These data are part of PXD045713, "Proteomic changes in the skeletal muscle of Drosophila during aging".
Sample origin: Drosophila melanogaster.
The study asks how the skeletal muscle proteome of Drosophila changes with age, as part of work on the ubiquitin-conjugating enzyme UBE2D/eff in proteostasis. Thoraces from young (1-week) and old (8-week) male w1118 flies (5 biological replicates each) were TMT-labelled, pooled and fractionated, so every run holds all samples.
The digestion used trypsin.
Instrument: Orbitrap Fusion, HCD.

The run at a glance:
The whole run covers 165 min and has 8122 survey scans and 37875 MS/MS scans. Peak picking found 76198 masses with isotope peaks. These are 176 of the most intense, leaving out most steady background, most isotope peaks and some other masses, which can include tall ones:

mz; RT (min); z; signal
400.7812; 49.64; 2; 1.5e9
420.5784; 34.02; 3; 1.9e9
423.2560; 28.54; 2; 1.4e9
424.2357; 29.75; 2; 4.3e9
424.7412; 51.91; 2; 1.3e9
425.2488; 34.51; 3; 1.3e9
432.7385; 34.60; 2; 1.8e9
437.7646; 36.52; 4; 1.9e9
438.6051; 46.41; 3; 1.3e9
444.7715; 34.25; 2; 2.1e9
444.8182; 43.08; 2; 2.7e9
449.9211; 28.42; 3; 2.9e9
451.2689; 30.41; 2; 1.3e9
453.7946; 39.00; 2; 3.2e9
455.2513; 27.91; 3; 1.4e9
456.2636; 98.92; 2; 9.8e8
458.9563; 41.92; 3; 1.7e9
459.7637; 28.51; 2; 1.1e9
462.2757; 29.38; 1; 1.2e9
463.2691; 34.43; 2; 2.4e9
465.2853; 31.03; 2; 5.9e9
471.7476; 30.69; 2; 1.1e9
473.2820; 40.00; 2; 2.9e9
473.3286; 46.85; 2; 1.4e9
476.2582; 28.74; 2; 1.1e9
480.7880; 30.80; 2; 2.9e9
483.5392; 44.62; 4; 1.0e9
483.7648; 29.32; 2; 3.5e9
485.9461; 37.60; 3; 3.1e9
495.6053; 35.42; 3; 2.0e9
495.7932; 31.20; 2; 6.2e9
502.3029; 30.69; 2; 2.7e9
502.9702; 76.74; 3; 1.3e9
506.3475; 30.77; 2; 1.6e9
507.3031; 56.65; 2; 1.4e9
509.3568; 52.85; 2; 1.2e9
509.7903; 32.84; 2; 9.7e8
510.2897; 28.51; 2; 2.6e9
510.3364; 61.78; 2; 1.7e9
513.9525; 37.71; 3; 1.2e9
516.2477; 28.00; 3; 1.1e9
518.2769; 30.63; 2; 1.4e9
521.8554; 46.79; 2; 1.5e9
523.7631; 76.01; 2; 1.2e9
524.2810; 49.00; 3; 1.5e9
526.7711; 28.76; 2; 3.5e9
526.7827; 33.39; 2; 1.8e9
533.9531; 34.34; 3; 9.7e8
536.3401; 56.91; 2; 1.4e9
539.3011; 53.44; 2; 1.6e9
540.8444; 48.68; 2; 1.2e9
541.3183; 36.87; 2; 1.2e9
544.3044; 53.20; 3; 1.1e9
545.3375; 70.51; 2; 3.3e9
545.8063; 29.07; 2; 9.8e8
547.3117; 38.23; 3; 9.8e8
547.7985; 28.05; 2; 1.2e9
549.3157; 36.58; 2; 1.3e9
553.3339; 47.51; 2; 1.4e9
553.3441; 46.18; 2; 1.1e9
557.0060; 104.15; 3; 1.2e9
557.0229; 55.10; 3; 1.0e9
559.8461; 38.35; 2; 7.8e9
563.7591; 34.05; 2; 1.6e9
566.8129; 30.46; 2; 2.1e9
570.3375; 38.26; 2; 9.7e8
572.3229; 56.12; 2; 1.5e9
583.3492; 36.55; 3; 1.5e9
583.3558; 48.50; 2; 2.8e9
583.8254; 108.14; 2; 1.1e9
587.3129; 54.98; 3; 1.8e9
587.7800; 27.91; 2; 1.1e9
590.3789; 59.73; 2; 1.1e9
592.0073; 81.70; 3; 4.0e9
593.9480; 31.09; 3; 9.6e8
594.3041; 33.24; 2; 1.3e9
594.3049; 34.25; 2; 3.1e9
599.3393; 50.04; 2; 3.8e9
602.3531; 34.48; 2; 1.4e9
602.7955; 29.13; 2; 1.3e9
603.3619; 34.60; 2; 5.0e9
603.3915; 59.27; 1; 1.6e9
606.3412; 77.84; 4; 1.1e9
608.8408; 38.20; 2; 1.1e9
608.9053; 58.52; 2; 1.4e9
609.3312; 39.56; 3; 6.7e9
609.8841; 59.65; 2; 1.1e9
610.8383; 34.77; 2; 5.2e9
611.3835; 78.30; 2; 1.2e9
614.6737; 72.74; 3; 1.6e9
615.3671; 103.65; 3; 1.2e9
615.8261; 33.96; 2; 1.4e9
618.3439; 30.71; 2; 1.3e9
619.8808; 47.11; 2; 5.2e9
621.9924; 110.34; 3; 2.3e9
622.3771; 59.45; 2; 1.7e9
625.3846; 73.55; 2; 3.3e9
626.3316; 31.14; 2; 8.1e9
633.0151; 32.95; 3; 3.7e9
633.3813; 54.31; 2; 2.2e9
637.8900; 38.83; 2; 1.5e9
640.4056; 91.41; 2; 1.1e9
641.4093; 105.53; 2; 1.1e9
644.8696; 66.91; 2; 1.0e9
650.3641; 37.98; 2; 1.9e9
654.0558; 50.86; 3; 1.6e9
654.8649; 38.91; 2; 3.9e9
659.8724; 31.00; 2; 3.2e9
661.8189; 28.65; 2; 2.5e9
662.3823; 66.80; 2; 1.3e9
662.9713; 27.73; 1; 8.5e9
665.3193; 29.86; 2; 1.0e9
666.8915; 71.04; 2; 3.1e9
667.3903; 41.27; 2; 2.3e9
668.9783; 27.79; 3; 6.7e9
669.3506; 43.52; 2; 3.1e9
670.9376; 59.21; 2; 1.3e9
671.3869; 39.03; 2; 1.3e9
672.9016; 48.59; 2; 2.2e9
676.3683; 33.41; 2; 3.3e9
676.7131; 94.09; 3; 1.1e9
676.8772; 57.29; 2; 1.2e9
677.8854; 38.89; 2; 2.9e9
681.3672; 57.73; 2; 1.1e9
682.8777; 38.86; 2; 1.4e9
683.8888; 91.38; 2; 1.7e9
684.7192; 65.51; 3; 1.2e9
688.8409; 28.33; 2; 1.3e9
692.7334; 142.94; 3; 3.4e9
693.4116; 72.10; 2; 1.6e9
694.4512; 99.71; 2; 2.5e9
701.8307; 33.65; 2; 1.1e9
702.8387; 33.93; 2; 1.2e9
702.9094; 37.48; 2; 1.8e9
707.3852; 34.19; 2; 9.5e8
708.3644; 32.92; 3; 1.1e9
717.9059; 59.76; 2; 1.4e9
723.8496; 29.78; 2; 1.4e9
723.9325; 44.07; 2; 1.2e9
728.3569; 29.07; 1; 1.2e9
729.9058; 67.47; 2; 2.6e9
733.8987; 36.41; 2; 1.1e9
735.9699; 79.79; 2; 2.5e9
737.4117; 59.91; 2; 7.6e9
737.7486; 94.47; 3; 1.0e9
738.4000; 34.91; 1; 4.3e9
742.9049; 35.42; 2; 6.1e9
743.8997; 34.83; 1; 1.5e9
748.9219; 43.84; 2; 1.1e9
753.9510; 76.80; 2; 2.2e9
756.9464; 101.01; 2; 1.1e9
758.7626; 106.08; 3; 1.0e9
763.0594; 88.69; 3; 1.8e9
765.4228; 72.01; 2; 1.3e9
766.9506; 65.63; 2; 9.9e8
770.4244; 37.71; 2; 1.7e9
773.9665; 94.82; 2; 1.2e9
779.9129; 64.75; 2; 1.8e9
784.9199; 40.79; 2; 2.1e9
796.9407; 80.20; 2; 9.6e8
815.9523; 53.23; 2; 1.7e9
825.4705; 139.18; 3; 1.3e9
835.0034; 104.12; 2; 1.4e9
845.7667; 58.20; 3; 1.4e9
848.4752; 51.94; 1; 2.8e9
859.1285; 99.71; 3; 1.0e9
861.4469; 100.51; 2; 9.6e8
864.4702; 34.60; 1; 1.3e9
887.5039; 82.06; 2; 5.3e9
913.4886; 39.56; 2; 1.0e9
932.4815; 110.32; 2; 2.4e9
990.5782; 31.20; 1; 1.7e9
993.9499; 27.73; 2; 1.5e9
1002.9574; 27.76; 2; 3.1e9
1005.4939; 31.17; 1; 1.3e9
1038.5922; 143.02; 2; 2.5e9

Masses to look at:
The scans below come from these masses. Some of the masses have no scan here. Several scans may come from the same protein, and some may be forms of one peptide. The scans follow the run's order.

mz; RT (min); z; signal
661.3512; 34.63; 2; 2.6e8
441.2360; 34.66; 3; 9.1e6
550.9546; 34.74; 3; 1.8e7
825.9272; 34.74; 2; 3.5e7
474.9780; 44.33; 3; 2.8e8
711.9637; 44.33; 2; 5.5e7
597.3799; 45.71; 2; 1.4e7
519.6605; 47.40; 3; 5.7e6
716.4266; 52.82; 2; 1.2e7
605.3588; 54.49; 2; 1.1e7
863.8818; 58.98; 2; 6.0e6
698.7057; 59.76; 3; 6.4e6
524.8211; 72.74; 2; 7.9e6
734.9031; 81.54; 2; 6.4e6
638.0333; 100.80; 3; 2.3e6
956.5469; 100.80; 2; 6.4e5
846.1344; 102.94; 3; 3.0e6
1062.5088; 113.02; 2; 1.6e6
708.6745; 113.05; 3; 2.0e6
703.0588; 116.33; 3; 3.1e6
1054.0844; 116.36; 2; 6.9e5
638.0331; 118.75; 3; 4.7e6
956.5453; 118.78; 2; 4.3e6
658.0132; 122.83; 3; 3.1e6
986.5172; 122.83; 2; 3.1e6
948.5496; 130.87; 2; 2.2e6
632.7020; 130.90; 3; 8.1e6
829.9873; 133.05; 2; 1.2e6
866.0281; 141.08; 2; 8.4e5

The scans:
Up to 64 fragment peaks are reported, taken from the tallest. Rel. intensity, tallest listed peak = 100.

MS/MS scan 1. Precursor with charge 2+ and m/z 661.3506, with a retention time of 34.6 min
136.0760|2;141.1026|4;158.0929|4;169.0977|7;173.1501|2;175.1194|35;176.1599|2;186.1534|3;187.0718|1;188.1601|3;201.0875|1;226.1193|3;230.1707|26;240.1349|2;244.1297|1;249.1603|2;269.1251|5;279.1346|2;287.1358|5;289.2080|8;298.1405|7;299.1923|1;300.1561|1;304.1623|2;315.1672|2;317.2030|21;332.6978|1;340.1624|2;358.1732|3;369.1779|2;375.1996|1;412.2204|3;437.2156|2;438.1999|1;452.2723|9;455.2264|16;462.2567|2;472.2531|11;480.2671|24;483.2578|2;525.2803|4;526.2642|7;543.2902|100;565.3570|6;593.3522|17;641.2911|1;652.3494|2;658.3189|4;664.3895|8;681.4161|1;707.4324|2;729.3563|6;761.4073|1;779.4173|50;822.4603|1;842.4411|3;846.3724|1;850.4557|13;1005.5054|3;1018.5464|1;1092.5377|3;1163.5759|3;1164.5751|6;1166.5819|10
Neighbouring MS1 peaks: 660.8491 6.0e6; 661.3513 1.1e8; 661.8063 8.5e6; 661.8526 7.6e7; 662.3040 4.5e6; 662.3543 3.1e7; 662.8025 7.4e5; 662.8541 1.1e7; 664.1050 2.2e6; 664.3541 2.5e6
Candidates:
#1 (tmt)-SYIADAPAER - near certain, 99%
From: Uncharacterized protein, isoform D (Dmel\CG18135, Q86BI9)
Peak assignments: imm(Y) at 136.0760, internal-AP-CO at 141.1026, y1-NH3 at 158.0929, internal-AP at 169.0977, y1 at 175.1194, internal-AD at 187.0718, internal-AE at 201.0875, whole tag at 230.1707, internal-APA at 240.1349, y2-NH3 at 287.1358, a1 at 289.2080, internal-PAE at 298.1405, internal-IAD at 300.1561, y2 at 304.1623, b1 at 317.2030, y3-NH3 at 358.1732, internal-APAE at 369.1779, y3 at 375.1996, a2 at 452.2723, y4-NH3 at 455.2264, b2-H2O at 462.2567, y4 at 472.2531, b2 at 480.2671, y5-H2O at 525.2803, y5-NH3 at 526.2642, y5 at 543.2902, a3 at 565.3570, b3 at 593.3522, y6-NH3 at 641.2911, prec-H2O++ at 652.3494, y6 at 658.3189, b4 at 664.3895, y7 at 729.3563, b5-H2O at 761.4073, b5 at 779.4173, a6 at 822.4603, y8 at 842.4411, b6 at 850.4557, y9 at 1005.5054, b8 at 1018.5464

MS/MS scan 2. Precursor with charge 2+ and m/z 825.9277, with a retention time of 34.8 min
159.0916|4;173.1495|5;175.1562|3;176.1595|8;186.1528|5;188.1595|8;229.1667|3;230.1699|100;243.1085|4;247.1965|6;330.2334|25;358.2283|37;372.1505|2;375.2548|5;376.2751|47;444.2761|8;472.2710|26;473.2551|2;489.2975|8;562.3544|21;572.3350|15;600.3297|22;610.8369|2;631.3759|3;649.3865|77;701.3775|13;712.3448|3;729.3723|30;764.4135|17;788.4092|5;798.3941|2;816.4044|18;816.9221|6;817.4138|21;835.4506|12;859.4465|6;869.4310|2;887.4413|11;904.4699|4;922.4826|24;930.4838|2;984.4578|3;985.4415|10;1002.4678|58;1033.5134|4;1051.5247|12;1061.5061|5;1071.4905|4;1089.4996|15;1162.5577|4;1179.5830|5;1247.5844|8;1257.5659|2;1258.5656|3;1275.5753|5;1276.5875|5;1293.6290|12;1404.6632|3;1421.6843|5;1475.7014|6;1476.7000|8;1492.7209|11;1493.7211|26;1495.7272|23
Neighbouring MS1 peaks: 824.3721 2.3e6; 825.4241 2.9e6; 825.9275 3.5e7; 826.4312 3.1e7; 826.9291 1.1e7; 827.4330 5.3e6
Candidates:
#1 (tmt)-QNQESADSWK(tmt) - near certain, 99%
From: Eukaryotic translation initiation factor 3 subunit E (eIF3e, O77410)
Peak assignments: imm(W) at 159.0916, whole tag at 230.1699, internal-NQ at 243.1085, a1 at 330.2334, b1 at 358.2283, internal-NQE at 372.1505, y1 at 376.2751, a2 at 444.2761, b2 at 472.2710, y2 at 562.3544, a3 at 572.3350, b3 at 600.3297, y3-H2O at 631.3759, y3 at 649.3865, a4 at 701.3775, b4-NH3 at 712.3448, b4 at 729.3723, y4 at 764.4135, a5 at 788.4092, b5-H2O at 798.3941, b5 at 816.4044, prec-H2O++ at 816.9221, prec-NH3++ at 817.4138, y5 at 835.4506, a6 at 859.4465, b6-H2O at 869.4310, b6 at 887.4413, y6-H2O at 904.4699, y6 at 922.4826, b7-H2O at 984.4578, b7-NH3 at 985.4415, b7 at 1002.4678, y7-H2O at 1033.5134, y7 at 1051.5247, a8 at 1061.5061, b8-H2O at 1071.4905, b8 at 1089.4996, y8-NH3 at 1162.5577, y8 at 1179.5830, a9 at 1247.5844, b9-H2O at 1257.5659, b9-H2O 13C at 1258.5656, b9 at 1275.5753, b9 13C at 1276.5875, y9 at 1293.6290

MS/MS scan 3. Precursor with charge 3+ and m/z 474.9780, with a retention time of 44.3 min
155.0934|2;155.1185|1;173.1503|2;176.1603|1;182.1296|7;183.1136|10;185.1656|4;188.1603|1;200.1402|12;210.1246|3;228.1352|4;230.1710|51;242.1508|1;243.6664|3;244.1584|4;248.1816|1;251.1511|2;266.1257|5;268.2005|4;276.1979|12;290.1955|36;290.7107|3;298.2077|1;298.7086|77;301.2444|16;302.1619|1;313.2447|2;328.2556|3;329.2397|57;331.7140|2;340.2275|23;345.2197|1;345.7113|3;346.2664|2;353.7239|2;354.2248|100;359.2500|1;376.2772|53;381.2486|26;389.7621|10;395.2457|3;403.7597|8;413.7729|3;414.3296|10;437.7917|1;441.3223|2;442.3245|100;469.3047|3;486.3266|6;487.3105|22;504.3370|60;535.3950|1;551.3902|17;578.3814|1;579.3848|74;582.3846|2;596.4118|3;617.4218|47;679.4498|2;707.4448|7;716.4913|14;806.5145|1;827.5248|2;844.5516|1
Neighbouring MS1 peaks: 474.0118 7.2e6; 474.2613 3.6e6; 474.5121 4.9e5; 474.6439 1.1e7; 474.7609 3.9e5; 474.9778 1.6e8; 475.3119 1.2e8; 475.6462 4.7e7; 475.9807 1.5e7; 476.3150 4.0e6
Candidates:
#1 (tmt)-VIHQVIQK(tmt) - near certain, 99%
From: Uncharacterized protein, isoform D (Dmel\CG18135, Q86BI9)
Peak assignments: internal-QV-CO at 200.1402, internal-QV at 228.1352, whole tag at 230.1710, internal-IQ at 242.1508, y2-NH3++ at 244.1584, internal-IH at 251.1511, internal-HQ at 266.1257, b3++ at 290.1955, a1 at 301.2444, b1 at 329.2397, b4-H2O++ at 345.2197, b4-NH3++ at 345.7113, b4++ at 354.2248, y1-NH3 at 359.2500, y1 at 376.2772, b5-NH3++ at 395.2457, b5++ at 403.7597, a2 at 414.3296, b2 at 442.3245, prec-NH3+++ at 469.3047, y2-H2O at 486.3266, y2-NH3 at 487.3105, y2 at 504.3370, a3 at 551.3902, b3 at 579.3848, y3 at 617.4218, a4 at 679.4498, b4 at 707.4448, y4 at 716.4913, b5 at 806.5145, y5-NH3 at 827.5248, y5 at 844.5516

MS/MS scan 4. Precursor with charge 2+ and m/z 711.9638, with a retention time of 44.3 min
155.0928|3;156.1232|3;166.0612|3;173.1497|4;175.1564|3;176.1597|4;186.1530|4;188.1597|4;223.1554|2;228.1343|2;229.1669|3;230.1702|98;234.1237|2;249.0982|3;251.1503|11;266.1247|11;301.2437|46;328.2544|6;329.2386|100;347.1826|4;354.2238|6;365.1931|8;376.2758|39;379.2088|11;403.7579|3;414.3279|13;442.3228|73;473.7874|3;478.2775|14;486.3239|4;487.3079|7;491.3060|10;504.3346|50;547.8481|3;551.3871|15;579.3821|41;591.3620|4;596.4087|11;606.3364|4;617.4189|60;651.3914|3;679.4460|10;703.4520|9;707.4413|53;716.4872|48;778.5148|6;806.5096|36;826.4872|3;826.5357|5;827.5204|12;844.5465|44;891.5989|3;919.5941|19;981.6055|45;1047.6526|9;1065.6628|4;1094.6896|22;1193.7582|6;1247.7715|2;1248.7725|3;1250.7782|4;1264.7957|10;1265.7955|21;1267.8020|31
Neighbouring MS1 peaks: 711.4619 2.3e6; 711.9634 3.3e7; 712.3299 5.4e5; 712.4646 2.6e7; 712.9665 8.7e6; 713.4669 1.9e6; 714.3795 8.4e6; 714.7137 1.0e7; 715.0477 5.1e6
The same neutral mass as scan 3, in a different charge state and at about the same time. Shared peaks include scan 3's b4++, b5, b5++, y1, y2, y3, y4 and y5.
Candidates:
#1 (tmt)-VIHQVIQK(tmt) - near certain, 99%
From: Uncharacterized protein, isoform D (Dmel\CG18135, Q86BI9)
Peak assignments: internal-IH-CO at 223.1554, internal-QV at 228.1343, whole tag at 230.1702, internal-IH at 251.1503, internal-HQ at 266.1247, a1 at 301.2437, b1 at 329.2386, b4++ at 354.2238, internal-HQV at 365.1931, y1 at 376.2758, internal-IHQ at 379.2088, b5++ at 403.7579, a2 at 414.3279, b2 at 442.3228, internal-IHQV at 478.2775, y2-H2O at 486.3239, y2-NH3 at 487.3079, y6++ at 491.3060, y2 at 504.3346, y7++ at 547.8481, a3 at 551.3871, b3 at 579.3821, y3 at 617.4189, a4 at 679.4460, prec-NH3++ at 703.4520, b4 at 707.4413, y4 at 716.4872, a5 at 778.5148, b5 at 806.5096, y5-NH3 at 827.5204, y5 at 844.5465, a6 at 891.5989, b6 at 919.5941, y6 at 981.6055, b7 at 1047.6526, y7 at 1094.6896

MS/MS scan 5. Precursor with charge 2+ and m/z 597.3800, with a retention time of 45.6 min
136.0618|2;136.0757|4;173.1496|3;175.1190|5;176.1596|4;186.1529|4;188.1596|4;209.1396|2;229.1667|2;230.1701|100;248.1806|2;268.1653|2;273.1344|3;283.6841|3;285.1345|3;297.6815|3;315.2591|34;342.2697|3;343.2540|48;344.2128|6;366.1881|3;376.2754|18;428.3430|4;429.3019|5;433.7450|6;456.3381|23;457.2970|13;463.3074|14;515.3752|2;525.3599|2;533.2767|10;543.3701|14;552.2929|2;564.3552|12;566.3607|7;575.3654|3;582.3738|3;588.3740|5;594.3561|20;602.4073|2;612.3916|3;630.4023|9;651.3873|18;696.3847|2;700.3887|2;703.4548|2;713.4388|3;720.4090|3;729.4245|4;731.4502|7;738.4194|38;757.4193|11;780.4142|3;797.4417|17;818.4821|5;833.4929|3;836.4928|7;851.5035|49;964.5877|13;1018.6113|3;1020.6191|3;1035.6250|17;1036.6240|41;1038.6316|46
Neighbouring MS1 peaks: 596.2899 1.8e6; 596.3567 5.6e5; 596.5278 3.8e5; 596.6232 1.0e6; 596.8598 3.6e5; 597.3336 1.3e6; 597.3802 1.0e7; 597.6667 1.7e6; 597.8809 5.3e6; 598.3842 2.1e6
Candidates:
#1 (tmt)-ILSSTSK(tmt) - toss-up, 50%
#2 (tmt)-LLSSTSK(tmt) - toss-up, 50%
From: RE03989p (Dmel\CG6830, Q9VGJ8)
Peak assignments (best match): whole tag at 230.1701, a1 at 315.2591, b1 at 343.2540, y1 at 376.2754, a2 at 428.3430, b2 at 456.3381, y2 at 463.3074, a3 at 515.3752, b3-H2O at 525.3599, b3 at 543.3701, y3 at 564.3552, prec-H2O++ at 588.3740, a4 at 602.4073, b4-H2O at 612.3916, b4 at 630.4023, y4 at 651.3873, a5 at 703.4548, b5-H2O at 713.4388, y5-H2O at 720.4090, b5 at 731.4502, y5 at 738.4194, b6 at 818.4821, y6-H2O at 833.4929, y6 at 851.5035
Probable co-eluting peptide: (tmt)-NLHYHVPGIFHAR, 3+, precursor 597.33. Ions: y1 at 175.1190, b2 at 457.2970, b3 at 594.3561, y6 at 700.3887, b4 at 757.4193, y7 at 797.4417

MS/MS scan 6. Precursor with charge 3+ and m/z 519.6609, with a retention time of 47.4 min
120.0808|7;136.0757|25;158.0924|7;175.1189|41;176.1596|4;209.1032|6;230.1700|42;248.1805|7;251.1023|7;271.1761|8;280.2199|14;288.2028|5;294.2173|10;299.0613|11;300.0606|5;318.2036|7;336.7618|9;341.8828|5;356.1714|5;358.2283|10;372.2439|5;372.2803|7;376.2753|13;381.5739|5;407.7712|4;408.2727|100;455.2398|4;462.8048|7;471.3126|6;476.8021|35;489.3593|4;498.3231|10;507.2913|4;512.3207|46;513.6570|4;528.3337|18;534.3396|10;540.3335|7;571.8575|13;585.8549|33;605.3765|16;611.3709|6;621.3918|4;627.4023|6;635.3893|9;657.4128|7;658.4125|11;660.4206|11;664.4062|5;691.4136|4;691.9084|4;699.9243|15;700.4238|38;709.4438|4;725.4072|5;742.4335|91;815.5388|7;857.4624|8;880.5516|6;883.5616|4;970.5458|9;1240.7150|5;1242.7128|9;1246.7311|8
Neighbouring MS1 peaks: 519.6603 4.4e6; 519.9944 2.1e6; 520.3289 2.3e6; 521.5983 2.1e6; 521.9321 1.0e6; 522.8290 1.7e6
Candidates:
#1 (tmt)-K(tmt)IDHAFVLR - near certain, 99%
From: Lipid droplet-associated hydrolase (sturkopf, Q9W0H3)
Peak assignments: imm(F) at 120.0808, y1-NH3 at 158.0924, y1 at 175.1189, internal-HA at 209.1032, whole tag at 230.1700, y2-NH3 at 271.1761, y2 at 288.2028, b1++ at 294.2173, internal-HAF at 356.1714, b3++ at 408.2727, internal-HAFV at 455.2398, b4++ at 476.8021, b5++ at 512.3207, prec-H2O+++ at 513.6570, y4 at 534.3396, b6++ at 585.8549, y5 at 605.3765, b7++ at 635.3893, y6-NH3 at 725.4072, y6 at 742.4335, b3 at 815.5388, y7 at 857.4624, y8 at 970.5458

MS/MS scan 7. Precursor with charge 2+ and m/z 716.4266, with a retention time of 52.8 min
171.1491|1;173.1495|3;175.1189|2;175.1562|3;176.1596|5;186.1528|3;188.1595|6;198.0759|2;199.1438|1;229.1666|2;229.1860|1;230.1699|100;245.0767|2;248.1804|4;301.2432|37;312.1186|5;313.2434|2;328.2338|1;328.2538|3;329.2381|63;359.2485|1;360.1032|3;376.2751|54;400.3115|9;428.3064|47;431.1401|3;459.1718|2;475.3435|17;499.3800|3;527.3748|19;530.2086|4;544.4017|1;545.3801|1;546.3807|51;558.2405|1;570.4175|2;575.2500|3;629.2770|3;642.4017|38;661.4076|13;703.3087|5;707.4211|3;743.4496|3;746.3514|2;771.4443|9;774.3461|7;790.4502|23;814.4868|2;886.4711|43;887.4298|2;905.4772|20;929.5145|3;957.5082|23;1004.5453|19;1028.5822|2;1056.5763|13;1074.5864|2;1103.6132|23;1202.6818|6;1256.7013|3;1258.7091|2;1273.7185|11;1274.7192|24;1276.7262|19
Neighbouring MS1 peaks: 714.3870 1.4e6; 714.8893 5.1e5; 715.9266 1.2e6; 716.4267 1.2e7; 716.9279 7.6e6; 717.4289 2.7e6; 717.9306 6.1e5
Candidates:
#1 (tmt)-VVVDEDAVK(tmt) - near certain, 99%
From: Protein FRG1 homolog (FRG1, Q9VWA8)
Peak assignments: internal-VV-CO at 171.1491, internal-VV at 199.1438, whole tag at 230.1699, internal-DE at 245.0767, a1 at 301.2432, b1 at 329.2381, y1-NH3 at 359.2485, internal-DED at 360.1032, y1 at 376.2751, a2 at 400.3115, b2 at 428.3064, internal-DEDA at 431.1401, internal-VDED at 459.1718, y2 at 475.3435, a3 at 499.3800, b3 at 527.3748, y3 at 546.3807, b4 at 642.4017, y4 at 661.4076, prec-H2O++ at 707.4211, a5 at 743.4496, b5 at 771.4443, y5 at 790.4502, b6 at 886.4711, y6 at 905.4772, a7 at 929.5145, b7 at 957.5082, y7 at 1004.5453, a8 at 1028.5822, b8 at 1056.5763, y8 at 1103.6132

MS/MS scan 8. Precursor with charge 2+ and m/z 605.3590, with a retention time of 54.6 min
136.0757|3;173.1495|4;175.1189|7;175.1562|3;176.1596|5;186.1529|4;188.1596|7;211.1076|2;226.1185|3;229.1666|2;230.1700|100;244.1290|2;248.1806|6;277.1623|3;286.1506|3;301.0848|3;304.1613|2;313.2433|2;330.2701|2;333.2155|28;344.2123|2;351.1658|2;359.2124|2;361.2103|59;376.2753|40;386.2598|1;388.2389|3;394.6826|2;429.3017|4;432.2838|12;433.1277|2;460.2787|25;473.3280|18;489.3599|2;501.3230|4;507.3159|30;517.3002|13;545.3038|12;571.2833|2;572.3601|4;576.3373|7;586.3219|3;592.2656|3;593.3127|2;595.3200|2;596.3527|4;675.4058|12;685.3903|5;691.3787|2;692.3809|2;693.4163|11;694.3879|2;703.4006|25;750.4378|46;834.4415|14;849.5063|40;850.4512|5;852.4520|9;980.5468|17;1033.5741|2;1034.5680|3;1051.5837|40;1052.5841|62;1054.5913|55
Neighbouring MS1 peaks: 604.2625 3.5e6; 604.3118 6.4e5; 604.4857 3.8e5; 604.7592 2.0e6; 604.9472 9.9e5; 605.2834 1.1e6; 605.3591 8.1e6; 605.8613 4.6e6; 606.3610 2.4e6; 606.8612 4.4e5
Candidates:
#1 (tmt)-MVGSVMK(tmt) - very likely, 90%
From: Neurocalcin homolog (Nca, P42325)
Peak assignments: internal-VGS-H2O at 226.1185, whole tag at 230.1700, internal-VGS at 244.1290, a1 at 333.2155, b1 at 361.2103, y1 at 376.2753, a2 at 432.2838, b2 at 460.2787, y2 at 507.3159, b3 at 517.3002, b4-H2O at 586.3219, prec-H2O++ at 596.3527, y4-H2O at 675.4058, b5-H2O at 685.3903, y4 at 693.4163, b5 at 703.4006, y5 at 750.4378, b6 at 834.4415, y6 at 849.5063

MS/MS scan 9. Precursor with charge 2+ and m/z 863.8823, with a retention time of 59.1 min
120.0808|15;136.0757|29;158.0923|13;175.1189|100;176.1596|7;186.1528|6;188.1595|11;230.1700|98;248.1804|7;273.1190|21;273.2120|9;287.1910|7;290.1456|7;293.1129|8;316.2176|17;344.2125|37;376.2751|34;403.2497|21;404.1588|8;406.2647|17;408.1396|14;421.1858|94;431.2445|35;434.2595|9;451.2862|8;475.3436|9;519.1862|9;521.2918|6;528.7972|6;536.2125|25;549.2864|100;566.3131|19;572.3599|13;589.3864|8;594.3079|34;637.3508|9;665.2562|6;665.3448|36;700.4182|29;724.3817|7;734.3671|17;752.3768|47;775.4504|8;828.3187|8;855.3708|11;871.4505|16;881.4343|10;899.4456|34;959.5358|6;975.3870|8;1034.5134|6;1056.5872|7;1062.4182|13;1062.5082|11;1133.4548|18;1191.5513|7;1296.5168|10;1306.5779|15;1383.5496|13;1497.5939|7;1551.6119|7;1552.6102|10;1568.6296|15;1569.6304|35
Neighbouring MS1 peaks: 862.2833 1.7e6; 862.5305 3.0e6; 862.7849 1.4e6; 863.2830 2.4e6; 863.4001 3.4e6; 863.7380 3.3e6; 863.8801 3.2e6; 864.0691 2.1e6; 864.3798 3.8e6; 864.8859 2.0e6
Candidates:
#1 (tmt)-NSYASFYEDMDR - near certain, 99%
From: UDP-glucuronosyltransferase (CG15661, Q4V5F2)
Peak assignments: imm(F) at 120.0808, imm(Y) at 136.0757, y1-NH3 at 158.0923, y1 at 175.1189, whole tag at 230.1700, y2-NH3 at 273.1190, y2 at 290.1456, internal-YE at 293.1129, a1 at 316.2176, b1 at 344.2125, a2 at 403.2497, y3-NH3 at 404.1588, internal-YED at 408.1396, y3 at 421.1858, b2 at 431.2445, y4-NH3 at 519.1862, y4 at 536.2125, a3 at 566.3131, b3 at 594.3079, a4 at 637.3508, y5 at 665.2562, b4 at 665.3448, a5 at 724.3817, b5-H2O at 734.3671, b5 at 752.3768, y6 at 828.3187, prec-NH3++ at 855.3708, a6 at 871.4505, b6-H2O at 881.4343, b6 at 899.4456, y7 at 975.3870, a7 at 1034.5134, y8 at 1062.4182, b7 at 1062.5082, y9 at 1133.4548, b8 at 1191.5513, y10 at 1296.5168, b9 at 1306.5779, y11 at 1383.5496

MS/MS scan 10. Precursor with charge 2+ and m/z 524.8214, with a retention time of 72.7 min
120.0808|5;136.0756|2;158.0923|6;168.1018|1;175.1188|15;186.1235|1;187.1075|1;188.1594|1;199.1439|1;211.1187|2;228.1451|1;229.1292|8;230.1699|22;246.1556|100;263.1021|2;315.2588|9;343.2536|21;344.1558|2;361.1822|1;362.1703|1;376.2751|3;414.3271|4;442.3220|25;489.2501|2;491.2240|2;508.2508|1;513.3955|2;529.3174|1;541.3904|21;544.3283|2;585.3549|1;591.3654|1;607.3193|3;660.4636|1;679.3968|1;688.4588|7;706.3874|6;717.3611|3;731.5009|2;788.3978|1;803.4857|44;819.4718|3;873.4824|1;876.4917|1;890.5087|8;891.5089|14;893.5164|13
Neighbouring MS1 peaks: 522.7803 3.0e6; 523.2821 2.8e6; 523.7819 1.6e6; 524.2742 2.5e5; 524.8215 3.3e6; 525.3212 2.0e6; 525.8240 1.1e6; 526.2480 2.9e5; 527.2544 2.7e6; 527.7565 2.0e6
Candidates:
#1 (tmt)-LVVFDAR - near certain, 99%
From: DNA-directed RNA polymerases I, II, and III subunit RPABC4 (Polr2K, Q6IGE3)
Peak assignments: imm(F) at 120.0808, y1-NH3 at 158.0923, y1 at 175.1188, internal-VV at 199.1439, y2-H2O at 228.1451, y2-NH3 at 229.1292, whole tag at 230.1699, y2 at 246.1556, internal-FD at 263.1021, a1 at 315.2588, b1 at 343.2536, y3-NH3 at 344.1558, y3 at 361.1822, internal-VFD at 362.1703, a2 at 414.3271, b2 at 442.3220, y4-NH3 at 491.2240, y4 at 508.2508, a3 at 513.3955, b3 at 541.3904, y5 at 607.3193, a4 at 660.4636, b4 at 688.4588, y6 at 706.3874, b5 at 803.4857

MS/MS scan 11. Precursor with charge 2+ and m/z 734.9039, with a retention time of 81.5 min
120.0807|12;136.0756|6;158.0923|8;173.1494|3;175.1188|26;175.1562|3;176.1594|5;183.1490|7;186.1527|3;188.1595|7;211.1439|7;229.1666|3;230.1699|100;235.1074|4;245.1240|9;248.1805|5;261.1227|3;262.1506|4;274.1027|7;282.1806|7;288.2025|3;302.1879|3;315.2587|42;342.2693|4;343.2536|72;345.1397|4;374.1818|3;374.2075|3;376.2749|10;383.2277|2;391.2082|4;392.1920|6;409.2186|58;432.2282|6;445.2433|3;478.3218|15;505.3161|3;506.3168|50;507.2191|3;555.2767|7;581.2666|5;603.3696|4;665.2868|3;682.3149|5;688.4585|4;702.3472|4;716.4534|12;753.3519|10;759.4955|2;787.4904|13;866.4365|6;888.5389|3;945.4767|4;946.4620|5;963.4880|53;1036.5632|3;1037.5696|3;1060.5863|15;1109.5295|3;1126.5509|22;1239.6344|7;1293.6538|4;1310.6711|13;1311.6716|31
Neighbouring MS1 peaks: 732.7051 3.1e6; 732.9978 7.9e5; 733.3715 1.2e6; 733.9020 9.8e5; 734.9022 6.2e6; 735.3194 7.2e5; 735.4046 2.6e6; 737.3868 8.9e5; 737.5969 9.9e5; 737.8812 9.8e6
Candidates:
#1 (tmt)-LYPLATGDFSR - near certain, 99%
From: LP07472p (SKI3, Q6NNB2)
Peak assignments: imm(F) at 120.0807, imm(Y) at 136.0756, y1-NH3 at 158.0923, y1 at 175.1188, internal-PL-CO at 183.1490, internal-PL at 211.1439, whole tag at 230.1699, internal-FS at 235.1074, y2-NH3 at 245.1240, internal-YP at 261.1227, y2 at 262.1506, internal-TGD at 274.1027, internal-PLA at 282.1806, a1 at 315.2587, b1 at 343.2536, internal-ATGD at 345.1397, internal-YPL at 374.2075, internal-PLAT at 383.2277, y3-H2O at 391.2082, y3-NH3 at 392.1920, y3 at 409.2186, internal-YPLA at 445.2433, a2 at 478.3218, b2 at 506.3168, y4-NH3 at 507.2191, internal-PLATGD at 555.2767, y5 at 581.2666, b3 at 603.3696, y6-NH3 at 665.2868, y6 at 682.3149, a4 at 688.4585, b4 at 716.4534, y7 at 753.3519, a5 at 759.4955, b5 at 787.4904, y8 at 866.4365, b6 at 888.5389, y9-H2O at 945.4767, y9-NH3 at 946.4620, y9 at 963.4880, b8 at 1060.5863, y10-NH3 at 1109.5295, y10 at 1126.5509

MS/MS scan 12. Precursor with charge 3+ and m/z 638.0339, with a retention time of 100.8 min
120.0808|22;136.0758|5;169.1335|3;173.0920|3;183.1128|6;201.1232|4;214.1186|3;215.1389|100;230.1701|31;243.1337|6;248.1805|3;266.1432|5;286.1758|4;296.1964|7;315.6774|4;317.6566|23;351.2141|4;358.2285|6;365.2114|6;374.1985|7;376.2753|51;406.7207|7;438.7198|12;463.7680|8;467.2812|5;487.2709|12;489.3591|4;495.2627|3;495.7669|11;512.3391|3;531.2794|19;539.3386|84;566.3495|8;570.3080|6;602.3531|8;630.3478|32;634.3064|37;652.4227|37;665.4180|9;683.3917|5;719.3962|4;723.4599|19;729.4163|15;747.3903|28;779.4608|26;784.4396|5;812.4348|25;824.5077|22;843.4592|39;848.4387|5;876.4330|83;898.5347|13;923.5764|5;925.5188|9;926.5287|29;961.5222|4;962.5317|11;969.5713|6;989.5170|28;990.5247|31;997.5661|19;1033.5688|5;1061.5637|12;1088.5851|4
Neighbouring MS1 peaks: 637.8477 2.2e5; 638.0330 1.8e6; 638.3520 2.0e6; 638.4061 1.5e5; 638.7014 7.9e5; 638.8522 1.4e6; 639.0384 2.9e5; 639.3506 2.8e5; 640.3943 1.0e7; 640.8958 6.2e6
Candidates:
#1 (tmt)-QEM(ox)LEIVTAIYK(tmt) - near certain, 99%
From: Neurocalcin homolog (Nca, P42325)
Peak assignments: imm(Y) at 136.0758, whole tag at 230.1701, internal-TAI at 286.1758, b1 at 358.2285, y1 at 376.2753, b2 at 487.2709, y2 at 539.3386, b3-CH4SO at 570.3080, b3 at 634.3064, y3 at 652.4227, b4-CH4SO at 683.3917, a4 at 719.3962, y4 at 723.4599, b4 at 747.3903, b5-CH4SO at 812.4348, y5 at 824.5077, a5 at 848.4387, b5 at 876.4330, y6 at 923.5764, b6-CH4SO at 925.5188, a6 at 961.5222, b6 at 989.5170, b6 13C at 990.5247, b7 at 1088.5851

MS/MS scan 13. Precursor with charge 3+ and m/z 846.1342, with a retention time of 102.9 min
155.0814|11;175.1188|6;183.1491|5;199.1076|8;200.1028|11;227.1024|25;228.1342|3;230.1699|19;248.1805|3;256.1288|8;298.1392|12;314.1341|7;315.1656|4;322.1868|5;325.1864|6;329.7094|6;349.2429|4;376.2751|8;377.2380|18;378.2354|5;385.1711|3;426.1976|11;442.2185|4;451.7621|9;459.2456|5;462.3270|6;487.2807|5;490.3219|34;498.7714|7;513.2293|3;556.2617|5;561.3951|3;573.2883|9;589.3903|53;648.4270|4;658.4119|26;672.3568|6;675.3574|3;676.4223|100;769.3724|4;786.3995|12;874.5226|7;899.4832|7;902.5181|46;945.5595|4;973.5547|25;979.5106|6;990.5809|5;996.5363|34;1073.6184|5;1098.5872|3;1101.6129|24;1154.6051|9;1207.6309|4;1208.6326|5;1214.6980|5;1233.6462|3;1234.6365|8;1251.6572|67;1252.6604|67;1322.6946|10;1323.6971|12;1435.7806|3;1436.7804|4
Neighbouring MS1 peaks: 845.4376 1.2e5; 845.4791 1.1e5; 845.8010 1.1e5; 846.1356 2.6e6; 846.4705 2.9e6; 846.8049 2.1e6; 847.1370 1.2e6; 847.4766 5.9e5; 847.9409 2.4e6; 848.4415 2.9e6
Candidates:
#1 (tmt)-FIVSPEAQLAPGTPLNVNHFR - near certain, 99%
From: Large ribosomal subunit protein uL3m (mRpL3, Q9VXQ0)
Peak assignments: internal-PG at 155.0814, y1 at 175.1188, internal-TP at 199.1076, internal-AQ at 200.1028, internal-PE at 227.1024, internal-LN at 228.1342, whole tag at 230.1699, internal-PGT at 256.1288, internal-PEA at 298.1392, internal-SPE at 314.1341, y2 at 322.1868, internal-PLN at 325.1864, a1 at 349.2429, b1 at 377.2380, internal-SPEA at 385.1711, internal-PEAQ at 426.1976, y3-NH3 at 442.2185, y3 at 459.2456, a2 at 462.3270, b2 at 490.3219, y8++ at 498.7714, y4-NH3 at 556.2617, a3 at 561.3951, y4 at 573.2883, b3 at 589.3903, a4 at 648.4270, b4-H2O at 658.4119, y5 at 672.3568, internal-PLNVNH at 675.3574, b4 at 676.4223, y6-NH3 at 769.3724, y6 at 786.3995, a6 at 874.5226, y7 at 899.4832, b6 at 902.5181, a7 at 945.5595, b7 at 973.5547, y8-NH3 at 979.5106, y8 at 996.5363, a8 at 1073.6184, b8 at 1101.6129, y10 at 1154.6051, b9 at 1214.6980, y11-H2O at 1233.6462, y11-NH3 at 1234.6365, y11 at 1251.6572, y11 13C at 1252.6604, y12 at 1322.6946, y12 13C at 1323.6971, y13 at 1435.7806, y13 13C at 1436.7804

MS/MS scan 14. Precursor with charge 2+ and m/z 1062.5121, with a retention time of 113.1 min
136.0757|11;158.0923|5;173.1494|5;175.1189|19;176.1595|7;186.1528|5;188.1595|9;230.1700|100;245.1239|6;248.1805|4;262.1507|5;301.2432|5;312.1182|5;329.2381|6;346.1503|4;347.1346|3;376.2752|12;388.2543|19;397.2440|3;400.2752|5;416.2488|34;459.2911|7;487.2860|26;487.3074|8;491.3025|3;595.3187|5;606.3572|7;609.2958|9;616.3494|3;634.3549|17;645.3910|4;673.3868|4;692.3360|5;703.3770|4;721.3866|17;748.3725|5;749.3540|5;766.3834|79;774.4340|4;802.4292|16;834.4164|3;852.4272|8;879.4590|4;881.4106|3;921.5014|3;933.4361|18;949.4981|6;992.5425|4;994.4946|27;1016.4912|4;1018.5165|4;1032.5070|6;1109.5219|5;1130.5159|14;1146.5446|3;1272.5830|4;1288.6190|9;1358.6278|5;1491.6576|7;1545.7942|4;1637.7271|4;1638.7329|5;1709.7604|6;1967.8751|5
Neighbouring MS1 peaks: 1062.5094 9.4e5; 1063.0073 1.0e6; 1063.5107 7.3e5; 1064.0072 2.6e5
Candidates:
#1 (tmt)-WAFSMYDLDGNGYISR - very likely, 90%
From: Neurocalcin homolog (Nca, P42325)
Peak assignments: imm(Y) at 136.0757, y1-NH3 at 158.0923, y1 at 175.1189, whole tag at 230.1700, y2-NH3 at 245.1239, y2 at 262.1507, a1 at 388.2543, b1 at 416.2488, a2 at 459.2911, b2 at 487.2860, y5 at 595.3187, a3 at 606.3572, b3-H2O at 616.3494, b3 at 634.3549, y6-NH3 at 692.3360, b4-H2O at 703.3770, b4 at 721.3866, y7-H2O at 748.3725, y7-NH3 at 749.3540, y7 at 766.3834, b5-H2O at 834.4164, b5 at 852.4272, y8 at 881.4106, y9 at 994.4946, y10 at 1109.5219, b7 at 1130.5159, y11 at 1272.5830, b9 at 1358.6278, y14 at 1637.7271, y14 13C at 1638.7329

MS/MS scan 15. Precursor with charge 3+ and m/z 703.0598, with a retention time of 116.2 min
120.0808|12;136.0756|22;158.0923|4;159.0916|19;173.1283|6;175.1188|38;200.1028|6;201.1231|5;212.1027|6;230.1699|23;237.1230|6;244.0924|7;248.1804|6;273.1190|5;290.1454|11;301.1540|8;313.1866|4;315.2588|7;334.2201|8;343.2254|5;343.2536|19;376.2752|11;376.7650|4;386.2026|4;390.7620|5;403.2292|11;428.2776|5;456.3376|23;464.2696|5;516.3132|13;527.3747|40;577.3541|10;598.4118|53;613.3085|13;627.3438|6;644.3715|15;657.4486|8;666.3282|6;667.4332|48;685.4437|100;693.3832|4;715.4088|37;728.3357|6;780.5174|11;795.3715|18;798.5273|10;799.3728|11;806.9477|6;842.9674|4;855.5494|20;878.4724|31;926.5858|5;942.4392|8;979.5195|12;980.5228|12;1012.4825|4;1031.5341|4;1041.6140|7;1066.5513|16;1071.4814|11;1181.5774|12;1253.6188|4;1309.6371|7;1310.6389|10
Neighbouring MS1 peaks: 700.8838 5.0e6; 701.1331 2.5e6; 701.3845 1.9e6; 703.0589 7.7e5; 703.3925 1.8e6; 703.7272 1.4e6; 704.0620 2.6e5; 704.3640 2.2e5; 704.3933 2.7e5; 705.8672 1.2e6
Candidates:
#1 (tmt)-LLAASIGADSTYAQLLDR - near certain, 99%
From: Exosome complex exonuclease RRP44 (Dis3-RA, I1WYH0)
Peak assignments: imm(Y) at 136.0756, y1-NH3 at 158.0923, internal-SI-CO at 173.1283, y1 at 175.1188, internal-AQ at 200.1028, internal-SI at 201.1231, whole tag at 230.1699, internal-GAD at 244.0924, y2-NH3 at 273.1190, y2 at 290.1454, internal-AQL at 313.1866, a1 at 315.2588, b1 at 343.2536, y3-NH3 at 386.2026, y3 at 403.2292, b2 at 456.3376, y4 at 516.3132, b3 at 527.3747, b4 at 598.4118, y5-NH3 at 627.3438, y5 at 644.3715, a5 at 657.4486, b5-H2O at 667.4332, b5 at 685.4437, y6 at 715.4088, b6-H2O at 780.5174, b6 at 798.5273, b7 at 855.5494, y7 at 878.4724, b8 at 926.5858, y8 at 979.5195, y8 13C at 980.5228, b9 at 1041.6140, y9 at 1066.5513, y10 at 1181.5774, y12 at 1309.6371, y12 13C at 1310.6389

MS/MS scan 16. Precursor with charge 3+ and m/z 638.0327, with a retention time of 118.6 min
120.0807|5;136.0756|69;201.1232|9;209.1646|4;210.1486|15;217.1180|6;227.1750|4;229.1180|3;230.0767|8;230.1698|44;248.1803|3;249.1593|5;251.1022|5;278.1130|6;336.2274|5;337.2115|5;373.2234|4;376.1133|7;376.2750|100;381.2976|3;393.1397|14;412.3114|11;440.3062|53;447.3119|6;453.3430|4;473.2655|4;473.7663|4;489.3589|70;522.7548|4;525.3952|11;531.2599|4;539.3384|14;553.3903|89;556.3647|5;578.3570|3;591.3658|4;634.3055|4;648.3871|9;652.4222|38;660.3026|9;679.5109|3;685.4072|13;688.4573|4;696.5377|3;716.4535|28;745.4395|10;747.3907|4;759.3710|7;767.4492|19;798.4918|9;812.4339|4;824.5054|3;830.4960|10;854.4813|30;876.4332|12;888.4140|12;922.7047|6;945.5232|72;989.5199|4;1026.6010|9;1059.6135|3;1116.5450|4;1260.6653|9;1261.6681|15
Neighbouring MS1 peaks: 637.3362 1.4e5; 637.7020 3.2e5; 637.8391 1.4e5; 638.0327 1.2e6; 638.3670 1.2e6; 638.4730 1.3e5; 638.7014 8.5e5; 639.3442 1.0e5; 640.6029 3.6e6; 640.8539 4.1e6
Candidates:
#1 (tmt)-PLIYNDLSDYLK(tmt) - very likely, 90%
Peak assignments: imm(Y) at 136.0756, internal-LS at 201.1232, internal-LI at 227.1750, internal-DL at 229.1180, internal-ND at 230.0767, whole tag at 230.1698, internal-YN at 278.1130, y1 at 376.2750, internal-YND at 393.1397, a2 at 412.3114, b2 at 440.3062, y2 at 489.3589, a3 at 525.3952, b3 at 553.3903, y3 at 652.4222, a4 at 688.4573, b4 at 716.4535, y4 at 767.4492, b5 at 830.4960, y5 at 854.4813, b6 at 945.5232, b9 at 1260.6653
Probable co-eluting peptide: (tmt)-QEM(ox)LEIVTAIYK(tmt), 3+, precursor 638.03. Ions: y2 at 539.3384, b3 at 634.3055, b4 at 747.3907, y5 at 824.5054, b5 at 876.4332, b6 at 989.5199

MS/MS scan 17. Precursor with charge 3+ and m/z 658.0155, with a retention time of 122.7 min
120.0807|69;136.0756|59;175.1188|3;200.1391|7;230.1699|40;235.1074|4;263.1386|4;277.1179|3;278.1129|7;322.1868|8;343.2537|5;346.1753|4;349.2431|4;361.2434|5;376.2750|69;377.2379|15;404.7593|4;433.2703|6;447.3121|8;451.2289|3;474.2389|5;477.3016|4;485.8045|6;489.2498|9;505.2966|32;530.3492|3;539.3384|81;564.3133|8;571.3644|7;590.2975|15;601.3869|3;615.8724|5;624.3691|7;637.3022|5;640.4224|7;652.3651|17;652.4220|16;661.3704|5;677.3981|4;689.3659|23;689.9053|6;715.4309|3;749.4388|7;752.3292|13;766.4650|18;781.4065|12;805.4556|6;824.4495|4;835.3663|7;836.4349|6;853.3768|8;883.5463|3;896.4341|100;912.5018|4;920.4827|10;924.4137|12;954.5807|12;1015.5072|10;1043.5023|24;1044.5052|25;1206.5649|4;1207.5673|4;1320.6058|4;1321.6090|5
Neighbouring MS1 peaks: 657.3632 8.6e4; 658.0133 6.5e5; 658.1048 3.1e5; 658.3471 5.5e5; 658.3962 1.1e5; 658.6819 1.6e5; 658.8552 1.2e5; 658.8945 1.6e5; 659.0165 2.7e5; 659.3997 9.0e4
Candidates:
#1 (tmt)-FQFEDFYNLYK(tmt) - near certain, 99%
From: 1-phosphatidylinositol 4,5-bisphosphate phosphodiesterase classes I and II (Plc21C, P25455)
Peak assignments: imm(F) at 120.0807, imm(Y) at 136.0756, whole tag at 230.1699, internal-FE at 277.1179, internal-YN at 278.1129, a1 at 349.2431, y1 at 376.2750, b1 at 377.2379, a2 at 477.3016, b2 at 505.2966, y2 at 539.3384, a3 at 624.3691, b3 at 652.3651, y3 at 652.4220, y4-NH3 at 749.4388, y4 at 766.4650, b4 at 781.4065, b5 at 896.4341, y5-NH3 at 912.5018, a6 at 1015.5072, b6 at 1043.5023, b6 13C at 1044.5052, b7 at 1206.5649, b7 13C at 1207.5673, b8 at 1320.6058, b8 13C at 1321.6090

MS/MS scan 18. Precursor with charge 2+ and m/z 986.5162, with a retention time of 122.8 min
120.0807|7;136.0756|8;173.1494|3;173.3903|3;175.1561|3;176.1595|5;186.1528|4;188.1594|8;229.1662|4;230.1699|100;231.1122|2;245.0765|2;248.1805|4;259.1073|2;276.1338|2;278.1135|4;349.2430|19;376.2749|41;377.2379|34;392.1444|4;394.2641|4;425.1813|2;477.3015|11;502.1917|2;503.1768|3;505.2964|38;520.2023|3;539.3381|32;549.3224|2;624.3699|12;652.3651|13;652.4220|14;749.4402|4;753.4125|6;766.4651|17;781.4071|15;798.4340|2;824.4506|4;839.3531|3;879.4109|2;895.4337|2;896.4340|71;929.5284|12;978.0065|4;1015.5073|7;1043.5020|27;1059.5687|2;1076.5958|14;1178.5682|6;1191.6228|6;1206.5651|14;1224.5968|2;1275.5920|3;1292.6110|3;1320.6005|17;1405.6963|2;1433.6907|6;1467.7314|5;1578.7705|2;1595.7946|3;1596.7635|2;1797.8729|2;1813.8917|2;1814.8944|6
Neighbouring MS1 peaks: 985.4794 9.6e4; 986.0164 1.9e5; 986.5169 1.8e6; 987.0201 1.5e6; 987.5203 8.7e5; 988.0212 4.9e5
Same neutral mass as scan 17, in a different charge state and at about the same time. Recurring here: that scan's b5, b6, b7, b8, y1, y2, y3 and y4.
Candidates:
#1 (tmt)-FQFEDFYNLYK(tmt) - near certain, 99%
From: 1-phosphatidylinositol 4,5-bisphosphate phosphodiesterase classes I and II (Plc21C, P25455)
Peak assignments: imm(F) at 120.0807, imm(Y) at 136.0756, whole tag at 230.1699, internal-ED at 245.0765, internal-QF at 276.1338, internal-YN at 278.1135, a1 at 349.2430, y1 at 376.2749, b1 at 377.2379, internal-FED at 392.1444, internal-FYN at 425.1813, a2 at 477.3015, b2 at 505.2964, internal-QFED at 520.2023, y2 at 539.3381, a3 at 624.3699, b3 at 652.3651, y3 at 652.4220, y4-NH3 at 749.4402, a4 at 753.4125, y4 at 766.4651, b4 at 781.4071, b5-NH3 at 879.4109, b5 at 896.4340, y5 at 929.5284, prec-NH3++ at 978.0065, a6 at 1015.5073, b6 at 1043.5020, y6-NH3 at 1059.5687, y6 at 1076.5958, a7 at 1178.5682, y7 at 1191.6228, b7 at 1206.5651, a8 at 1292.6110, b8 at 1320.6005, a9 at 1405.6963, b9 at 1433.6907, y9 at 1467.7314, y10 at 1595.7946, b10 at 1596.7635

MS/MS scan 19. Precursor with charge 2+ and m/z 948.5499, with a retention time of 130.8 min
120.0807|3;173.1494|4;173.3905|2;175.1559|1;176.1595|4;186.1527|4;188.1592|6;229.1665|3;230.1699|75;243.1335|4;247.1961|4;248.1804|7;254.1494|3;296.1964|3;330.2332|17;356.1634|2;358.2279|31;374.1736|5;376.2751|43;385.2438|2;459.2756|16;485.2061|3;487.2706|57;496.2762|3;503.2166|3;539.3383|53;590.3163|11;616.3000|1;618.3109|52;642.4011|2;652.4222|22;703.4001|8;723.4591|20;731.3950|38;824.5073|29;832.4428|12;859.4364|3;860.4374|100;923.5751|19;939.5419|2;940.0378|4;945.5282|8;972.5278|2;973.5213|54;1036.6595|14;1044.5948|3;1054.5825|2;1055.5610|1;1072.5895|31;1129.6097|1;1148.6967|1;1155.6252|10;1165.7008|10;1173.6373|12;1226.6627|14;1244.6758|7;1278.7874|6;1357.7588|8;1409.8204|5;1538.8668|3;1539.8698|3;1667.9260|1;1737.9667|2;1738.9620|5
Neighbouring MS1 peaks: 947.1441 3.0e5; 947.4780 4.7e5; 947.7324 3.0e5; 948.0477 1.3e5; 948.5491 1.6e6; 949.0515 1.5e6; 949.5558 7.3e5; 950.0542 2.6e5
Against scan 12, the neutral mass is about 15.99 Da lighter. Shared peaks include that scan's b1, b2, y1, y2, y3, y4, y5 and y6. Moved by the same mass: scan 12's b3 to 618.3109, b4 to 731.3950, b5 to 860.4374, b6 to 973.5213, b7 to 1072.5895.
Candidates:
#1 (tmt)-QEMLEIVTAIYK(tmt) - near certain, 99%
From: Neurocalcin homolog (Nca, P42325)
Peak assignments: whole tag at 230.1699, internal-LE at 243.1335, a1 at 330.2332, internal-EML-H2O at 356.1634, b1 at 358.2279, internal-EML at 374.1736, y1 at 376.2751, internal-IVTA at 385.2438, a2 at 459.2756, b2 at 487.2706, internal-EMLE at 503.2166, y2 at 539.3383, a3 at 590.3163, b3 at 618.3109, y3 at 652.4222, a4 at 703.4001, y4 at 723.4591, b4 at 731.3950, y5 at 824.5073, a5 at 832.4428, b5 at 860.4374, y6 at 923.5751, prec-H2O++ at 939.5419, prec-NH3++ at 940.0378, a6 at 945.5282, b6 at 973.5213, y7 at 1036.6595, a7 at 1044.5948, b7-H2O at 1054.5825, b7-NH3 at 1055.5610, b7 at 1072.5895, b8-H2O at 1155.6252, y8 at 1165.7008, b8 at 1173.6373, b9-H2O at 1226.6627, b9 at 1244.6758, y9 at 1278.7874, b10 at 1357.7588, y10 at 1409.8204, y11 at 1538.8668, y11 13C at 1539.8698

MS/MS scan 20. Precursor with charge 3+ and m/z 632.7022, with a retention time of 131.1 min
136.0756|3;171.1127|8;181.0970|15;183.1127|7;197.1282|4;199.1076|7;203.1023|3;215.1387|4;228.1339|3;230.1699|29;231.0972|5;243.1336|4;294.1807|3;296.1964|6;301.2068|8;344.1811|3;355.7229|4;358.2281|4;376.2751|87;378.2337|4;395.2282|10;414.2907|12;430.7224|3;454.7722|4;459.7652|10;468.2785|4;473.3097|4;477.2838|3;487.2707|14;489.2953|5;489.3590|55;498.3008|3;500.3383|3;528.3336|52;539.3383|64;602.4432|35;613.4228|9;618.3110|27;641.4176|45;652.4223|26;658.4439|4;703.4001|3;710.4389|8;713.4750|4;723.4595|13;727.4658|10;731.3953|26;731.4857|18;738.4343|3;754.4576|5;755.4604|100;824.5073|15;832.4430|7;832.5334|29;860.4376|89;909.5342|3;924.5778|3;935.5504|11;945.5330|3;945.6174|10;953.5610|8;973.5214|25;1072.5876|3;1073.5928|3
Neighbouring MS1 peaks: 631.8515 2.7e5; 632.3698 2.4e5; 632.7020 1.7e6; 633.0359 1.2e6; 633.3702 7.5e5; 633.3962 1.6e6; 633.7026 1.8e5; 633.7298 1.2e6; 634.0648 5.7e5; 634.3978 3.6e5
Same neutral mass as scan 19, at another charge and at about the same time. Recurring here: scan 19's b5, b6, b7, y1, y2, y3, y4 and y5.
Candidates:
#1 (tmt)-QEMLEIVTAIYK(tmt) - near certain, 99%
From: Neurocalcin homolog (Nca, P42325)
Peak assignments: imm(Y) at 136.0756, whole tag at 230.1699, b1 at 358.2281, y1 at 376.2751, b2 at 487.2707, y2 at 539.3383, b3 at 618.3110, y3 at 652.4223, a4 at 703.4001, y4 at 723.4595, b4 at 731.3953, y5 at 824.5073, a5 at 832.4430, b5 at 860.4376, a6 at 945.5330, b6 at 973.5214, b7 at 1072.5876, b7 13C at 1073.5928

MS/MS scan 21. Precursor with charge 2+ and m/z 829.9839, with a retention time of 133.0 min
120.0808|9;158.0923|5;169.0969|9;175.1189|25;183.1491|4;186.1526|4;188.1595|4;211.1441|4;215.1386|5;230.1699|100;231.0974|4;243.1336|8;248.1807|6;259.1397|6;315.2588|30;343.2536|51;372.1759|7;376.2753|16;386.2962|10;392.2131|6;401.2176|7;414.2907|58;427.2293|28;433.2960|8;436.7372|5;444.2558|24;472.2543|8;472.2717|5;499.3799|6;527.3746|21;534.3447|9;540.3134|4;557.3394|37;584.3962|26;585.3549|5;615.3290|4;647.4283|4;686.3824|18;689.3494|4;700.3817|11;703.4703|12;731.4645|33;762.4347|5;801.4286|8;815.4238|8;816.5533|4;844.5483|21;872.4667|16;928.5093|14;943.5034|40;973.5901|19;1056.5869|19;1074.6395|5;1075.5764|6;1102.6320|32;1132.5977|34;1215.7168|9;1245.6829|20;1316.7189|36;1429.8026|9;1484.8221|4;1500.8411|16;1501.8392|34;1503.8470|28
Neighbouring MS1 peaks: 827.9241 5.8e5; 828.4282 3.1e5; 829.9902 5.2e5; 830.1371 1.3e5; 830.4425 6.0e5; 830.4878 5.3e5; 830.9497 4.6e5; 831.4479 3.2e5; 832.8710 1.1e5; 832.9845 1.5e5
Candidates:
#1 (tmt)-LALGFLEELPATR - near certain, 99%
From: Integrator complex subunit 5 (omd, Q9VFS6)
Peak assignments: imm(F) at 120.0808, y1-NH3 at 158.0923, internal-PA at 169.0969, y1 at 175.1189, internal-LP-CO at 183.1491, internal-LP at 211.1441, internal-LE-CO at 215.1386, whole tag at 230.1699, internal-LE at 243.1336, y2-NH3 at 259.1397, a1 at 315.2588, b1 at 343.2536, internal-LEE at 372.1759, a2 at 386.2962, b2 at 414.2907, y4-NH3 at 427.2293, y4 at 444.2558, a3 at 499.3799, b3 at 527.3746, y5-NH3 at 540.3134, y5 at 557.3394, b4 at 584.3962, y6 at 686.3824, a5 at 703.4703, b5 at 731.4645, y7 at 815.4238, a6 at 816.5533, b6 at 844.5483, y8 at 928.5093, b7 at 973.5901, a8 at 1074.6395, y9 at 1075.5764, b8 at 1102.6320, y10 at 1132.5977, b9 at 1215.7168, y11 at 1245.6829, y12 at 1316.7189

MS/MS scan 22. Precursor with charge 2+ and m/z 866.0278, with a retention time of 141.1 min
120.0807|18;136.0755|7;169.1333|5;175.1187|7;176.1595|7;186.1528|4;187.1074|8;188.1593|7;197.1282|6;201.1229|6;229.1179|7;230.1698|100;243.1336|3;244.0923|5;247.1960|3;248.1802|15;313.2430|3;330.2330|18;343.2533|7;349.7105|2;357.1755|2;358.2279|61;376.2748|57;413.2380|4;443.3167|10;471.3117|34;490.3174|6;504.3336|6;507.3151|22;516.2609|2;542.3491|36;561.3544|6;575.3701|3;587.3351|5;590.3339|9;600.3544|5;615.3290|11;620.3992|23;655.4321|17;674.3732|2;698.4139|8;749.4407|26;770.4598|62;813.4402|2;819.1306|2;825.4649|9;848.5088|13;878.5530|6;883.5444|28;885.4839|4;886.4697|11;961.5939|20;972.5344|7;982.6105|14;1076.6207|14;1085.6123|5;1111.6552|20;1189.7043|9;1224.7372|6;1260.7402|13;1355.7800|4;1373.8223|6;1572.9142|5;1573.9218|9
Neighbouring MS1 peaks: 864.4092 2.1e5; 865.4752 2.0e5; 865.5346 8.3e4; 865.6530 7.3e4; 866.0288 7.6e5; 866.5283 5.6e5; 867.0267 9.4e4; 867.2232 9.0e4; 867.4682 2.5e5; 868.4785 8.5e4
Candidates:
#1 (tmt)-QIALDLVELMK(tmt) - near certain, 99%
From: Retinoid-inducible serine carboxypeptidase (hiro, Q9W0N8)
Peak assignments: internal-LD-CO at 201.1229, internal-LD at 229.1179, whole tag at 230.1698, internal-EL at 243.1336, a1 at 330.2330, b1 at 358.2279, y1 at 376.2748, internal-IALD at 413.2380, a2 at 443.3167, b2 at 471.3117, y2 at 507.3151, b3 at 542.3491, y3 at 620.3992, b4 at 655.4321, y4 at 749.4407, b5 at 770.4598, y5 at 848.5088, b6 at 883.5444, y6 at 961.5939, b7 at 982.6105, y7 at 1076.6207, b8 at 1111.6552, y8 at 1189.7043, b9 at 1224.7372, y9 at 1260.7402, b10 at 1355.7800, y10 at 1373.8223

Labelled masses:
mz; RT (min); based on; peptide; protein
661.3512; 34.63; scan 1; (tmt)-SYIADAPAER; Uncharacterized protein, isoform D (Q86BI9)
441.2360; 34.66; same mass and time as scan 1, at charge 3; (tmt)-SYIADAPAER; Uncharacterized protein, isoform D (Q86BI9)
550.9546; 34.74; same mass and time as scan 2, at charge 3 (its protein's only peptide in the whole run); (tmt)-QNQESADSWK(tmt); eIF3e (rests on one peptide)
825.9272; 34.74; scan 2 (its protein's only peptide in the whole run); (tmt)-QNQESADSWK(tmt); eIF3e (rests on one peptide)
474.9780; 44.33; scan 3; (tmt)-VIHQVIQK(tmt); Uncharacterized protein, isoform D (Q86BI9)
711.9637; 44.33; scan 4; (tmt)-VIHQVIQK(tmt); Uncharacterized protein, isoform D (Q86BI9)
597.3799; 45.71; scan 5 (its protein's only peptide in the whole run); (tmt)-ILSSTSK(tmt) (I or L uncertain); RE03989p (Q9VGJ8) (rests on one peptide)
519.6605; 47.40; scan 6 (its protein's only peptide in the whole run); (tmt)-K(tmt)IDHAFVLR; sturkopf (rests on one peptide)
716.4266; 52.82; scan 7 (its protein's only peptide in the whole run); (tmt)-VVVDEDAVK(tmt); FRG1 (rests on one peptide)
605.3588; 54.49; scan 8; (tmt)-MVGSVMK(tmt); Nca
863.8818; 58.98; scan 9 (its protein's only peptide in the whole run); (tmt)-NSYASFYEDMDR; UDP-glucuronosyltransferase (Q4V5F2) (rests on one peptide)
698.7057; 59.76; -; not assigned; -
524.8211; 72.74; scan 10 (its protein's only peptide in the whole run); (tmt)-LVVFDAR; Polr2K (rests on one peptide)
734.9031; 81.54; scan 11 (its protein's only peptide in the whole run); (tmt)-LYPLATGDFSR; SKI3 (rests on one peptide)
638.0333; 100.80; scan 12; (tmt)-QEM(ox)LEIVTAIYK(tmt); Nca
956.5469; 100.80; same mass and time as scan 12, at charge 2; (tmt)-QEM(ox)LEIVTAIYK(tmt); Nca
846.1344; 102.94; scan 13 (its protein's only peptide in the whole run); (tmt)-FIVSPEAQLAPGTPLNVNHFR; mRpL3 (rests on one peptide)
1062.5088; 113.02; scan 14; (tmt)-WAFSMYDLDGNGYISR; Nca
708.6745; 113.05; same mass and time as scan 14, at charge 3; (tmt)-WAFSMYDLDGNGYISR; Nca
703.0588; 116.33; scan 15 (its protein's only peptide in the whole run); (tmt)-LLAASIGADSTYAQLLDR; Dis3-RA (rests on one peptide)
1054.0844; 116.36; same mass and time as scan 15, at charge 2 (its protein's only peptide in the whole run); (tmt)-LLAASIGADSTYAQLLDR; Dis3-RA (rests on one peptide)
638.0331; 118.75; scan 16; (tmt)-PLIYNDLSDYLK(tmt); -
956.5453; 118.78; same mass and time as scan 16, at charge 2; (tmt)-PLIYNDLSDYLK(tmt); -
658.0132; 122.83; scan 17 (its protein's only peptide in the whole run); (tmt)-FQFEDFYNLYK(tmt); Plc21C (rests on one peptide)
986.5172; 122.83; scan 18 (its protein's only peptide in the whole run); (tmt)-FQFEDFYNLYK(tmt); Plc21C (rests on one peptide)
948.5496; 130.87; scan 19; (tmt)-QEMLEIVTAIYK(tmt); Nca
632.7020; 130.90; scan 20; (tmt)-QEMLEIVTAIYK(tmt); Nca
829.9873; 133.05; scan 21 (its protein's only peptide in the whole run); (tmt)-LALGFLEELPATR; omd (rests on one peptide)
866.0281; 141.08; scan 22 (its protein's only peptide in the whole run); (tmt)-QIALDLVELMK(tmt); hiro (rests on one peptide)

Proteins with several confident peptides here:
- Scans 1, 3 and 4: 2 peptides of Uncharacterized protein, isoform D (Dmel\CG18135, Q86BI9). These scans cover residues 464-473 and 615-622 of its 770 residues.
- Scans 8, 12, 14, 19 and 20: 3 peptides of Neurocalcin homolog (Nca, P42325). These scans cover residues 103-137 of its 190 residues.